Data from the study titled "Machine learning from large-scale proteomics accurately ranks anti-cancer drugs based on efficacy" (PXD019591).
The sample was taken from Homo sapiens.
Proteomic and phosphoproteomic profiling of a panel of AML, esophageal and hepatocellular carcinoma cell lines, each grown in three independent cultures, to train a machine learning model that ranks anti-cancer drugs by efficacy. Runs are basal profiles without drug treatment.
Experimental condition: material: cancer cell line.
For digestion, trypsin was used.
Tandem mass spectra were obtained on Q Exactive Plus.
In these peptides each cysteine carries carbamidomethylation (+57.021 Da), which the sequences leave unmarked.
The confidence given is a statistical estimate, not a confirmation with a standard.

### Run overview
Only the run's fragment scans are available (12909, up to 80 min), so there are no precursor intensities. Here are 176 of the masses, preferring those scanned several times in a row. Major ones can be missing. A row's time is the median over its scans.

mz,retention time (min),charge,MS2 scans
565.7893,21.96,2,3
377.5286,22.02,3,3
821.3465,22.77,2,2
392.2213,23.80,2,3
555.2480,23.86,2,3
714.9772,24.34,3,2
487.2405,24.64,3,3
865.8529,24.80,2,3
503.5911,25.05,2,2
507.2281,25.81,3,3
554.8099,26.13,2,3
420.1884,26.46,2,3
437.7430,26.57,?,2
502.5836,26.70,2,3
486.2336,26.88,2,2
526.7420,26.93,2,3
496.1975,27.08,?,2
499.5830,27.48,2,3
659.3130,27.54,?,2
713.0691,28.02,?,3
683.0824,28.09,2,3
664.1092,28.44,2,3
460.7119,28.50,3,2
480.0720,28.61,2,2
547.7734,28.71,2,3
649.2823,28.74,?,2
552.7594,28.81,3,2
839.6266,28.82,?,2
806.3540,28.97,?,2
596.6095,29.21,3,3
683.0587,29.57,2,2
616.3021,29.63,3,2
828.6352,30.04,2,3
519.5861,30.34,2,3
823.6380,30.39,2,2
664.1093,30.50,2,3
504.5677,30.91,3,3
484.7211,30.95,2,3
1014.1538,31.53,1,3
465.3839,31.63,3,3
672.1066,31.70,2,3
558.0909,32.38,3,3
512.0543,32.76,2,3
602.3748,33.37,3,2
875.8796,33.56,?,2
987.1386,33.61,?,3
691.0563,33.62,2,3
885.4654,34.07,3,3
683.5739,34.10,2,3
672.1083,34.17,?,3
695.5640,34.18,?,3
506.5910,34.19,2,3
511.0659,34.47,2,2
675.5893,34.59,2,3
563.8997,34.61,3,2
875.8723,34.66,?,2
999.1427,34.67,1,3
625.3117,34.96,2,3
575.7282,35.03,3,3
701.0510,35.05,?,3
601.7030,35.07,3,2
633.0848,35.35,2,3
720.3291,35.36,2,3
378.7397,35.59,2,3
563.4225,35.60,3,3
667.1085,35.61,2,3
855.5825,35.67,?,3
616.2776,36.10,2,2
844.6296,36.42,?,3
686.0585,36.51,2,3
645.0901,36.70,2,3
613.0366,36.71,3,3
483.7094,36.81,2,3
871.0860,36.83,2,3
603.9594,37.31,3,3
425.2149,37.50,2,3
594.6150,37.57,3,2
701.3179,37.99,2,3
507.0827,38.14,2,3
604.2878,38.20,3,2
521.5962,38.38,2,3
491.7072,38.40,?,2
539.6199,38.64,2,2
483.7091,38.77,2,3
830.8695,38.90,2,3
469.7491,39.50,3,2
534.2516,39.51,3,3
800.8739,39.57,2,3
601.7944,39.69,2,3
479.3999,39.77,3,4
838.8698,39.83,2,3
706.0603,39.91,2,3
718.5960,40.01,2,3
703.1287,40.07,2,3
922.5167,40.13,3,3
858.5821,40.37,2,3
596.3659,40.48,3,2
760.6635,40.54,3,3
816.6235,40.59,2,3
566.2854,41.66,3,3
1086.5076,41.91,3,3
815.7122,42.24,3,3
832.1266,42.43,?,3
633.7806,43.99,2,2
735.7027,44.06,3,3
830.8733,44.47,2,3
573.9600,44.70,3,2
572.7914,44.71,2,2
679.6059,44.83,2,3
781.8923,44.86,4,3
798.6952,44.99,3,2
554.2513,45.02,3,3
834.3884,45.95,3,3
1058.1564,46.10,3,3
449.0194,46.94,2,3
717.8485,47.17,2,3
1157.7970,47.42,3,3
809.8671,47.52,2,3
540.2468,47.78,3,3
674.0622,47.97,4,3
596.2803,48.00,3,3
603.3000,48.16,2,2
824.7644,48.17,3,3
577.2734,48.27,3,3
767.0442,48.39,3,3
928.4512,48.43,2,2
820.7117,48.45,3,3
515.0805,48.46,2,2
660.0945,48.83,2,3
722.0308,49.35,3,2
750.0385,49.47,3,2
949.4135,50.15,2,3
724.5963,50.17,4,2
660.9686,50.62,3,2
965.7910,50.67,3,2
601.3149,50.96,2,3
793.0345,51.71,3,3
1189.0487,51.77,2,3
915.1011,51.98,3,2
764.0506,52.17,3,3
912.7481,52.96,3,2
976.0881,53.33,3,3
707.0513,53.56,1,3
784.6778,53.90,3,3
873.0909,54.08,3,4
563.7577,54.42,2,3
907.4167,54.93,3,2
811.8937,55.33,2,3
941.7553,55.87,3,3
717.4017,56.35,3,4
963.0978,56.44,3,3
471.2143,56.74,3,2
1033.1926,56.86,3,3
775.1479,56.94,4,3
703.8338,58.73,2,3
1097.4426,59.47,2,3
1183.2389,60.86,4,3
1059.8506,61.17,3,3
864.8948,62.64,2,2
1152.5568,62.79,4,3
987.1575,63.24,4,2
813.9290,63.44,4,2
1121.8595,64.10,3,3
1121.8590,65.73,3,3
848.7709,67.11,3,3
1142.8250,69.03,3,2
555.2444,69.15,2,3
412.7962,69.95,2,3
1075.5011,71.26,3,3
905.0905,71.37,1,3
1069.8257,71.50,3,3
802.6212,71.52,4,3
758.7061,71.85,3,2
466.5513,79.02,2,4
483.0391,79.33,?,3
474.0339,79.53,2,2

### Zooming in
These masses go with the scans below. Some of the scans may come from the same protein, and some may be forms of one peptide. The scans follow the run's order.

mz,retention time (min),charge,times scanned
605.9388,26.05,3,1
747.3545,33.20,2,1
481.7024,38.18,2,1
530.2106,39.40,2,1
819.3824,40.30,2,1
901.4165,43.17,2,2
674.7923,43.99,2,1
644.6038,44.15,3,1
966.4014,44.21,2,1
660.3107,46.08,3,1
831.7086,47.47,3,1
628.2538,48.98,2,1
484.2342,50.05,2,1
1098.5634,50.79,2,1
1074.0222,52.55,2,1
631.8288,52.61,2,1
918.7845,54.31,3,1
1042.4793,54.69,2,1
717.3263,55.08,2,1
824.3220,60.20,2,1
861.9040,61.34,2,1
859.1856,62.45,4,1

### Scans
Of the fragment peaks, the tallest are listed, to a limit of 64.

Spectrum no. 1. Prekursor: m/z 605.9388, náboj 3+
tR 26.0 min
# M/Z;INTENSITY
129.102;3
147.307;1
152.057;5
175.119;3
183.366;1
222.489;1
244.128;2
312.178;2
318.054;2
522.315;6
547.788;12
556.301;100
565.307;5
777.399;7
Sequence: KDPSGASNPSADS(+79.97)PLHR (confidence 0.85)
From: Hepatocyte nuclear factor 3-alpha (FOXA1, P55317)
Assignments: 175.12 = y(1); 312.18 = y(2); 522.32 = y(4); 244.13 = b(2); 777.40 = y(7)-H3PO4

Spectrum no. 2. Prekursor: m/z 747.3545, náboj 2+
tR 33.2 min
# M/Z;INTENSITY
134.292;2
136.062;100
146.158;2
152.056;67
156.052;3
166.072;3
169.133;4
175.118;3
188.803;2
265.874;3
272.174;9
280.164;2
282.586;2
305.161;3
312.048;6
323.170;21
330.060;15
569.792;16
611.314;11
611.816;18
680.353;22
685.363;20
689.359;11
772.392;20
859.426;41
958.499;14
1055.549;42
Sequence: VGTT(+79.97)PVSSPSQTPR (confidence 0.95)
From: Neurobeachin-like protein 2 (NBEAL2, Q6ZNJ1)
Assignments: 175.12 = y(1); 272.17 = y(2); 685.36 = y(6); 772.39 = y(7); 859.43 = y(8); 958.50 = y(9); 1055.55 = y(10); 569.79 = y(11)-H3PO4++

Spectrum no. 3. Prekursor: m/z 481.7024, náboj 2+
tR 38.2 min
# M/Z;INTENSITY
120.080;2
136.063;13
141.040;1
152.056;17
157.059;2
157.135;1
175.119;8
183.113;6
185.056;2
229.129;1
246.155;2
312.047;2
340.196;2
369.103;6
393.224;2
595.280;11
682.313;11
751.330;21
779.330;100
Sequence: LS(+79.97)SDSFAR (confidence 0.99)
From: Bcl-2-like protein 12 (BCL2L12, Q9HB09)
Assignments: 175.12 = y(1); 246.16 = y(2); 393.22 = y(3); 595.28 = y(5); 682.31 = y(6); 229.13 = y(2)-NH3; 751.33 = y(7)-H3PO4; 183.11 = b(2)-H3PO4; 120.08 = F immonium

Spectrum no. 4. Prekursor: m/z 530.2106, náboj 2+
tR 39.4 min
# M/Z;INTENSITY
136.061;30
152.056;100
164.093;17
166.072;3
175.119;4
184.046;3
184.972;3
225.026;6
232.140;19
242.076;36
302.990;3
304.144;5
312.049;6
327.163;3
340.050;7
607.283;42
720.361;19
Sequence: S(+79.97)GDLPYDGR (confidence 0.99)
From: Lipolysis-stimulated lipoprotein receptor (LSR, Q86X29)
Assignments: 175.12 = y(1); 232.14 = y(2); 607.28 = y(5); 304.14 = y(5)++; 720.36 = y(6); 225.03 = b(2); 340.05 = b(3); 242.08 = b(3)-H3PO4

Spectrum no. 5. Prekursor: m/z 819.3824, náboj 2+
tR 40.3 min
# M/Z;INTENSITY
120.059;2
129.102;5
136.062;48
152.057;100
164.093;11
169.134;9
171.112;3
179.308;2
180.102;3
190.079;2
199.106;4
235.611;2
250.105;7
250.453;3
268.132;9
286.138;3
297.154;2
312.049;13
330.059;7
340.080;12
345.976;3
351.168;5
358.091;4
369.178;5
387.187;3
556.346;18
Sequence: TPSTPVACS(+79.97)TPAQLK (confidence 0.60); or TPSTPVACST(+79.97)PAQLK (confidence 0.15); or TPST(+79.97)PVACSTPAQLK (confidence 0.10)
From: ATPase family AAA domain-containing protein 2 (ATAD2, Q6PL18)
Assignments for the leading candidate: 556.35 = y(5); 199.11 = b(2); 286.14 = b(3); 387.19 = b(4); 129.10 = y(1)-H2O; 268.13 = b(3)-H2O; 369.18 = b(4)-H2O; 171.11 = a(2)

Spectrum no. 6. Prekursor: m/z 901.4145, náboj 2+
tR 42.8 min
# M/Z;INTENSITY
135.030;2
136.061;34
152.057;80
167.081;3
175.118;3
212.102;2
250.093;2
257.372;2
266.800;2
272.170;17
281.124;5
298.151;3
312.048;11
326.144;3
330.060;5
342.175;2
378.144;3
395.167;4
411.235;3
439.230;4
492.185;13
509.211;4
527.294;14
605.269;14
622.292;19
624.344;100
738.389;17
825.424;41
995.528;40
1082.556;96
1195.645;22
Sequence: NS(+79.97)PNNISGISNPPGTPR (confidence 0.99)
From: Single-stranded DNA-binding protein 3 (SSBP3, Q9BWW4)
Assignments: 175.12 = y(1); 272.17 = y(2); 527.29 = y(5); 624.34 = y(6); 738.39 = y(7); 825.42 = y(8); 995.53 = y(10); 1082.56 = y(11); 1195.65 = y(12); 281.12 = b(3)-H3PO4; 395.17 = b(4)-H3PO4; 509.21 = b(5)-H3PO4; 622.29 = b(6)-H3PO4; 212.10 = int. PN; 326.14 = int. PNN; 342.18 = int. NNI; 439.23 = int. PNNI

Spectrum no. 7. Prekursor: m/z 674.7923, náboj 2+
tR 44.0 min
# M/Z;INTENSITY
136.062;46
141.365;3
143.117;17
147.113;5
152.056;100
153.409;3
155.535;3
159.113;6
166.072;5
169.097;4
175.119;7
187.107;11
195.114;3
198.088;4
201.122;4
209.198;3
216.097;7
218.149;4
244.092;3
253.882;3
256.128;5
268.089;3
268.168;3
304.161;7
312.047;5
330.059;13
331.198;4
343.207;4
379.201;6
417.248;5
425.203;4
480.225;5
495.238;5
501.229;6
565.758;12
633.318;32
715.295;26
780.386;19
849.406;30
Sequence: VSSQS(+79.97)FSEIER (confidence 0.90); or VSS(+79.97)QSFSEIER (confidence 0.05)
From: ADP-ribosylation factor GTPase-activating protein 2 (ARFGAP2, Q8N6H7)
Assignments for the leading candidate: 175.12 = y(1); 304.16 = y(2); 417.25 = y(3); 633.32 = y(5); 780.39 = y(6); 187.11 = b(2); 849.41 = y(7)-H3PO4; 425.20 = y(7)-H3PO4++; 169.10 = b(2)-H2O; 256.13 = b(3)-H2O; 159.11 = a(2)

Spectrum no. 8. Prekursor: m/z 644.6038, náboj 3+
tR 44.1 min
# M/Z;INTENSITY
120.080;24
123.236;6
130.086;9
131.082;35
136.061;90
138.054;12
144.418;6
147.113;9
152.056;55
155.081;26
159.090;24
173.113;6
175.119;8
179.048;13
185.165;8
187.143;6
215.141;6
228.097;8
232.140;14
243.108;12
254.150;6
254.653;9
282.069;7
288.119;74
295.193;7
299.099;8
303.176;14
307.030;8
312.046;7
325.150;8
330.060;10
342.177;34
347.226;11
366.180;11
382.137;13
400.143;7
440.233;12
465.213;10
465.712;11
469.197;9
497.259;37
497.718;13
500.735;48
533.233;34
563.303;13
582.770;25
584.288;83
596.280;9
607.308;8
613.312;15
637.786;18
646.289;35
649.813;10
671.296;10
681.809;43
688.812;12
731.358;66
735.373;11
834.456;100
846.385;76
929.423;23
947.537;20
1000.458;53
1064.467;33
Sequence: S(+79.97)ASDNTLVAM(+15.99)DFSGHAGR (confidence 0.55); or SAS(+79.97)DNTLVAM(+15.99)DFSGHAGR (confidence 0.25); or SASDNT(+79.97)LVAM(+15.99)DFSGHAGR (confidence 0.20)
From: Growth factor receptor-bound protein 7 (GRB7, Q14451)
Assignments for the leading candidate: 175.12 = y(1); 232.14 = y(2); 303.18 = y(3); 440.23 = y(4); 497.26 = y(5); 584.29 = y(6); 731.36 = y(7); 366.18 = y(7)++; 846.39 = y(8); 1064.47 = y(10); 929.42 = y(9)-CH4SO; 1000.46 = y(10)-CH4SO; 228.10 = b(3)-H3PO4; 671.30 = b(7)-H3PO4; 120.08 = F immonium

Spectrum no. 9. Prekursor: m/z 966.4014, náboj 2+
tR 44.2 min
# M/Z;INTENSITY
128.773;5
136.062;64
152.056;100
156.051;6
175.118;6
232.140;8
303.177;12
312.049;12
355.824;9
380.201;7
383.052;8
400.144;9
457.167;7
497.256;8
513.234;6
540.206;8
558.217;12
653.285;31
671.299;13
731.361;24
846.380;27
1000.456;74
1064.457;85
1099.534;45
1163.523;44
Sequence: S(+79.97)ASDNTLVAM(+15.99)DFSGHAGR (confidence 0.45); or SAS(+79.97)DNTLVAM(+15.99)DFSGHAGR (confidence 0.35); or SASDNT(+79.97)LVAM(+15.99)DFSGHAGR (confidence 0.15)
From: Growth factor receptor-bound protein 7 (GRB7, Q14451)
Assignments for the leading candidate: 175.12 = y(1); 232.14 = y(2); 303.18 = y(3); 497.26 = y(5); 731.36 = y(7); 846.38 = y(8); 1064.46 = y(10); 1163.52 = y(11); 1000.46 = y(10)-CH4SO; 457.17 = b(5)-H3PO4; 558.22 = b(6)-H3PO4; 671.30 = b(7)-H3PO4

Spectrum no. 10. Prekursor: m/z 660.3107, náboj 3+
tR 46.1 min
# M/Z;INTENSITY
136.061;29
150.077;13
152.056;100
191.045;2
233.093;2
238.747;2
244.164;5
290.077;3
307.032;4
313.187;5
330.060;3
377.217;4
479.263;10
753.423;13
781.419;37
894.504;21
Sequence: SERPPTILMTEEPSS(+79.97)PK (confidence 0.80); or SERPPTILMTEEPS(+79.97)SPK (confidence 0.05)
From: F-actin-uncapping protein LRRC16A (CARMIL1, Q5VZK9)
Assignments for the leading candidate: 244.16 = y(2); 781.42 = b(7); 894.50 = b(8); 313.19 = y(3)-H3PO4; 753.42 = a(7)

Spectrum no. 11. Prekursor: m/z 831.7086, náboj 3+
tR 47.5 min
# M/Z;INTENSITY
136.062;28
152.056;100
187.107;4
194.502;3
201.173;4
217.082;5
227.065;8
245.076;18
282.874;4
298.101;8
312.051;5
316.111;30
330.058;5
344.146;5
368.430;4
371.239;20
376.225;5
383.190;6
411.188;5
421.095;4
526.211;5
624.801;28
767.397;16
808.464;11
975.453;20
Sequence: EDALDDSVSSSSVHASPLASS(+79.97)PVR (confidence 0.40); or EDALDDSVSSSSVHASPLAS(+79.97)SPVR (confidence 0.10); or EDALDDSVSSSSVHAS(+79.97)PLASSPVR (confidence 0.05)
From: E3 SUMO-protein ligase RanBP2 (RANBP2, P49792) (or a close relative), if the peptide is right
Assignments for the leading candidate: 371.24 = y(3); 975.45 = y(19)++; 245.08 = b(2); 316.11 = b(3); 808.46 = y(8)-H3PO4; 227.07 = b(2)-H2O; 298.10 = b(3)-H2O; 411.19 = b(4)-H2O; 526.21 = b(5)-H2O; 217.08 = a(2); 344.15 = int. LDD

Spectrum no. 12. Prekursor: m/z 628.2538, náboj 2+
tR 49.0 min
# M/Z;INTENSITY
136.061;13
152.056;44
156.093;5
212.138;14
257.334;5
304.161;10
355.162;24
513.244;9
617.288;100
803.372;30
Sequence: GS(+79.97)LDWPSEER (confidence 0.85)
From: Centrosomal protein of 170 kDa protein B (CEP170B, Q9Y4F5)
Assignments: 304.16 = y(2); 617.29 = y(5); 803.37 = y(6); 355.16 = b(4)-H3PO4

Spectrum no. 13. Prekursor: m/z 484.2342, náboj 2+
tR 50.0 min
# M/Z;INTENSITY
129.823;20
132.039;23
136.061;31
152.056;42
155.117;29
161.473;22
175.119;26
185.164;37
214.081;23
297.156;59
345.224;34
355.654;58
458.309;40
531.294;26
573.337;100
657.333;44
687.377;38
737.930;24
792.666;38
Sequence: S(+79.97)LNDLGLR (confidence 0.99)
From: Cordon-bleu protein-like 1 (COBLL1, Q53SF7)
Assignments: 175.12 = y(1); 345.22 = y(3); 458.31 = y(4); 573.34 = y(5); 687.38 = y(6); 297.16 = b(3)-H3PO4

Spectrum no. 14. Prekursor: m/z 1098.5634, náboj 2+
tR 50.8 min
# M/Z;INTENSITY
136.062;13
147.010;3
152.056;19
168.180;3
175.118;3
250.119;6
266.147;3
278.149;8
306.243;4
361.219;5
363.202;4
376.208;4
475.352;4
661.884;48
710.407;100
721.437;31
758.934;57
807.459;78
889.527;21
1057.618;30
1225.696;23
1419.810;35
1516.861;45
Sequence: S(+79.97)LNSTPPPPPAPAPAPPPALAR (confidence 0.35); or SLNS(+79.97)TPPPPPAPAPAPPPALAR (confidence 0.30); or SLNST(+79.97)PPPPPAPAPAPPPALAR (confidence 0.25)
From: Epidermal growth factor receptor kinase substrate 8-like protein 1 (EPS8L1, Q8TE68)
Assignments for the leading candidate: 175.12 = y(1); 721.44 = y(7); 889.53 = y(9); 1057.62 = y(11); 1225.70 = y(13); 661.88 = y(14)++; 1419.81 = y(15); 710.41 = y(15)++; 1516.86 = y(16); 758.93 = y(16)++; 807.46 = y(17)++; 363.20 = int. PPPA

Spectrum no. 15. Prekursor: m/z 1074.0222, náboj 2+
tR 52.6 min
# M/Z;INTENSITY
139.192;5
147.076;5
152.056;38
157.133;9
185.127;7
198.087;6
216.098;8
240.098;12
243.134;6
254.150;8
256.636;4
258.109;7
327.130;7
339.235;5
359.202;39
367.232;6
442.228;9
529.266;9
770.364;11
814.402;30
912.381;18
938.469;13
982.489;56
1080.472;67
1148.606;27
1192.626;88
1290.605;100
Sequence: ALEQSQSLPLPAPTSTS(+79.97)PSR (confidence 0.70); or ALEQSQSLPLPAPTS(+79.97)TSPSR (confidence 0.10)
From: Guanine nucleotide exchange factor DBS (MCF2L, O15068), if the peptide is right
Assignments for the leading candidate: 359.20 = y(3); 912.38 = y(8); 1080.47 = y(10); 1290.61 = y(12); 185.13 = b(2); 442.23 = b(4); 529.27 = b(5); 814.40 = y(8)-H3PO4; 982.49 = y(10)-H3PO4; 1192.63 = y(12)-H3PO4; 157.13 = a(2); 198.09 = int. QS-H2O; 216.10 = int. QS; 240.10 = int. EQ-H2O; 243.13 = int. LE; 258.11 = int. EQ

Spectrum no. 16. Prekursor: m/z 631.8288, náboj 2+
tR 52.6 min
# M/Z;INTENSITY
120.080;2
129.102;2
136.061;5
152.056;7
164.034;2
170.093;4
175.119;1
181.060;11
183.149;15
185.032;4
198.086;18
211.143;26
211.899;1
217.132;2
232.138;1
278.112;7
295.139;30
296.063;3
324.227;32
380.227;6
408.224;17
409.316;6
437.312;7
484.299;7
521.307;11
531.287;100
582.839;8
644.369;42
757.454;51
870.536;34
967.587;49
Sequence: S(+79.97)QPLLIPTTGR (confidence 0.99)
From: Growth factor receptor-bound protein 7 (GRB7, Q14451)
Assignments: 175.12 = y(1); 232.14 = y(2); 531.29 = y(5); 644.37 = y(6); 757.45 = y(7); 870.54 = y(8); 967.59 = y(9); 484.30 = y(9)++; 296.06 = b(2); 198.09 = b(2)-H3PO4; 295.14 = b(3)-H3PO4; 408.22 = b(4)-H3PO4; 521.31 = b(5)-H3PO4; 582.84 = parent-H3PO4++; 183.15 = int. PL-CO; 211.14 = int. PL; 324.23 = int. PLL; 437.31 = int. PLLI

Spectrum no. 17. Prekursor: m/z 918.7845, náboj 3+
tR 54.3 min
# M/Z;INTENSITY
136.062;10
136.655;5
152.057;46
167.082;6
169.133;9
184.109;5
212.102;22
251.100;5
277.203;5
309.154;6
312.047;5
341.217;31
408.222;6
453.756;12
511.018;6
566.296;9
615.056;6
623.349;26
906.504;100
Sequence: YDIPATAATATS(+79.97)PTPNPVPSVPANPPK (confidence 0.25); or YDIPATAATATSPT(+79.97)PNPVPSVPANPPK (confidence 0.20)
From: Host cell factor 1 (HCFC1, P51610), if the peptide is right
Assignments for the leading candidate: 341.22 = y(3); 623.35 = y(6); 906.50 = y(9); 453.76 = y(9)++; 251.10 = a(2); 184.11 = int. PN-CO; 212.10 = int. PN; 309.15 = int. PNP; 408.22 = int. PNPV; 566.30 = int. PSVPAN

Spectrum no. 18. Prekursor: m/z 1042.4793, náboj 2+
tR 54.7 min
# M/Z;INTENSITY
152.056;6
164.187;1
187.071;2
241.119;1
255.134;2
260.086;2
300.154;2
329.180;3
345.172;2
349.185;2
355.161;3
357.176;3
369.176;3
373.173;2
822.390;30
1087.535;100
Sequence: DALGDSLQVPVS(+79.97)PSSTTSSR (confidence 0.90)
From: PALM2-AKAP2 fusion protein (PALM2AKAP2, Q9Y2D5)
Assignments: 349.19 = y(3); 822.39 = y(8); 187.07 = b(2); 300.15 = b(3); 357.18 = b(4); 1087.54 = y(11)-H3PO4; 329.18 = a(4); 260.09 = int. GDS; 373.17 = int. LGDS

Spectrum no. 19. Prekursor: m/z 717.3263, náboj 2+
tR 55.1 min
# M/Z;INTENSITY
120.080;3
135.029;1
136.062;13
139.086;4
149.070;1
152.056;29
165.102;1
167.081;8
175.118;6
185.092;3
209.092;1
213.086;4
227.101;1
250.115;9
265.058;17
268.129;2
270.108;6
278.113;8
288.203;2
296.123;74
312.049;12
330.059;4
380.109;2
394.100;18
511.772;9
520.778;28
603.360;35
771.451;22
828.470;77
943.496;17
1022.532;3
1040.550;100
Sequence: S(+79.97)PEPDGPAPAFLR (confidence 0.99)
From: Centrosomal protein of 170 kDa protein B (CEP170B, Q9Y4F5)
Assignments: 175.12 = y(1); 288.20 = y(2); 603.36 = y(5); 771.45 = y(7); 828.47 = y(8); 943.50 = y(9); 1040.55 = y(10); 520.78 = y(10)++; 265.06 = b(2); 394.10 = b(3); 1022.53 = y(10)-H2O; 511.77 = y(10)-H2O++; 167.08 = b(2)-H3PO4; 296.12 = b(3)-H3PO4; 185.09 = int. PD-CO; 209.09 = int. PE-H2O; 213.09 = int. PD; 227.10 = int. PE; 270.11 = int. PDG; 120.08 = F immonium

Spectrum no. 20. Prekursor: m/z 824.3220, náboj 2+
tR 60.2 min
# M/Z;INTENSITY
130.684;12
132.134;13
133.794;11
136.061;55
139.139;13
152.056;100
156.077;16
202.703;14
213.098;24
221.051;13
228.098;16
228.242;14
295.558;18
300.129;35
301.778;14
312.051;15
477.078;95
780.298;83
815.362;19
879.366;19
Sequence: SAS(+79.97)DNTLVAM(+15.99)DFSGH (confidence 0.35); or SASDNT(+79.97)LVAM(+15.99)DFSGH (confidence 0.30); or S(+79.97)ASDNTLVAM(+15.99)DFSGH (confidence 0.25)
From: Growth factor receptor-bound protein 7 (GRB7, Q14451)
Assignments for the leading candidate: 156.08 = y(1); 213.10 = y(2); 300.13 = y(3); 780.30 = y(7); 879.37 = y(8); 815.36 = y(8)-CH4SO; 228.10 = b(3)-H3PO4

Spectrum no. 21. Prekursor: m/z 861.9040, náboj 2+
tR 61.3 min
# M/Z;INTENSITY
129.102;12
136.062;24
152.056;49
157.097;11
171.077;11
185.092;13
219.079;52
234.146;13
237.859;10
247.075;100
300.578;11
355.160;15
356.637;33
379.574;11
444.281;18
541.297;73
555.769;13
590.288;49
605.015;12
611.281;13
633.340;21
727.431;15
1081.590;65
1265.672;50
Sequence: DMLPSPEQTLS(+79.97)PLSK (confidence 0.98)
From: Cordon-bleu protein-like 1 (COBLL1, Q53SF7)
Assignments: 234.15 = y(2); 444.28 = y(4); 611.28 = y(5); 590.29 = y(10)++; 247.08 = b(2); 129.10 = y(1)-H2O; 727.43 = y(7)-H3PO4; 1081.59 = y(10)-H3PO4; 541.30 = y(10)-H3PO4++; 1265.67 = y(12)-H3PO4; 633.34 = y(12)-H3PO4++; 219.08 = a(2); 157.10 = int. PS-CO; 185.09 = int. PS; 355.16 = int. PEQ

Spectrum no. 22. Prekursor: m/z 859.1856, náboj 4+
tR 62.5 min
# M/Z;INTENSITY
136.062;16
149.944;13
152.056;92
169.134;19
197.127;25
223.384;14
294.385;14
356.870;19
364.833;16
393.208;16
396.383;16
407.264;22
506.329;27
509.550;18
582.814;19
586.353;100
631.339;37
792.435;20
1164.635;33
Sequence: VPPVLPAPLT(+79.97)PHGTS(+79.97)PVGPPTPPPAPTDPQLTK (confidence 0.25); or VPPVLPAPLTPHGTS(+79.97)PVGPPT(+79.97)PPPAPTDPQLTK (confidence 0.15); or VPPVLPAPLT(+79.97)PHGTSPVGPPT(+79.97)PPPAPTDPQLTK (confidence 0.10); or VPPVLPAPLTPHGT(+79.97)S(+79.97)PVGPPTPPPAPTDPQLTK (confidence 0.05)
From: Centrosomal protein of 170 kDa protein B (CEP170B, Q9Y4F5), if the peptide is right
Assignments for the leading candidate: 586.35 = y(5); 582.81 = y(11)++; 631.34 = y(12)++; 197.13 = b(2); 506.33 = b(5); 393.21 = y(7)-NH3++; 169.13 = a(2); 407.26 = int. PPVL

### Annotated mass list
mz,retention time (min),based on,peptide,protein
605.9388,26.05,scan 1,KDPSGASNPSADS(+79.97)PLHR,FOXA1
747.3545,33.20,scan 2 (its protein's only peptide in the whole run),VGTT(+79.97)PVSSPSQTPR,NBEAL2 (rests on one peptide)
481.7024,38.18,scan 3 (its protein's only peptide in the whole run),LS(+79.97)SDSFAR,BCL2L12 (rests on one peptide)
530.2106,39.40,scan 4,S(+79.97)GDLPYDGR,LSR
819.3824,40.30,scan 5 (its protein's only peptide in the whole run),TPSTPVACS(+79.97)TPAQLK (site uncertain),ATAD2 (rests on one peptide)
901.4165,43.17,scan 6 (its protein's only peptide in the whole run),NS(+79.97)PNNISGISNPPGTPR,SSBP3 (rests on one peptide)
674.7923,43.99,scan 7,VSSQS(+79.97)FSEIER (site uncertain),ARFGAP2
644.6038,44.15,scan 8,S(+79.97)ASDNTLVAM(+15.99)DFSGHAGR (site uncertain),GRB7
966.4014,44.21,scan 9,S(+79.97)ASDNTLVAM(+15.99)DFSGHAGR (site uncertain),GRB7
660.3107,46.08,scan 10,SERPPTILMTEEPSS(+79.97)PK (site uncertain),CARMIL1
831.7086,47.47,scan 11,EDALDDSVSSSSVHASPLASS(+79.97)PVR (only a guess),"RANBP2 (or a close relative), if the peptide is right"
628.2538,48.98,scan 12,GS(+79.97)LDWPSEER,CEP170B
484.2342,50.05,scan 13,S(+79.97)LNDLGLR,COBLL1
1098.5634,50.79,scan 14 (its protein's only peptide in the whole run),S(+79.97)LNSTPPPPPAPAPAPPPALAR (site uncertain),EPS8L1 (rests on one peptide)
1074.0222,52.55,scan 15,ALEQSQSLPLPAPTSTS(+79.97)PSR (uncertain),"MCF2L, if the peptide is right"
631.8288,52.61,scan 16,S(+79.97)QPLLIPTTGR,GRB7
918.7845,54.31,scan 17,YDIPATAATATS(+79.97)PTPNPVPSVPANPPK (only a guess),"HCFC1, if the peptide is right"
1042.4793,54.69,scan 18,DALGDSLQVPVS(+79.97)PSSTTSSR,PALM2AKAP2
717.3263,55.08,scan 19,S(+79.97)PEPDGPAPAFLR,CEP170B
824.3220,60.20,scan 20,SAS(+79.97)DNTLVAM(+15.99)DFSGH (site uncertain),GRB7
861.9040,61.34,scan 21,DMLPSPEQTLS(+79.97)PLSK,COBLL1
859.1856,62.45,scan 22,VPPVLPAPLT(+79.97)PHGTS(+79.97)PVGPPTPPPAPTDPQLTK (only a guess),"CEP170B, if the peptide is right"

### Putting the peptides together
- Scans 8, 9, 16 and 20: 3 peptides of Growth factor receptor-bound protein 7 (GRB7, Q14451). These scans cover residues 42-52 and 366-383 of its 532 residues.
- Scans 12 and 19: 2 peptides of Centrosomal protein of 170 kDa protein B (CEP170B, Q9Y4F5). These scans cover residues 853-865 and 1039-1048 of its 1589 residues. Scan 22 may belong here too.
- Scans 13 and 21: 2 peptides of Cordon-bleu protein-like 1 (COBLL1, Q53SF7). These scans cover residues 204-211 and 907-921 of its 1128 residues.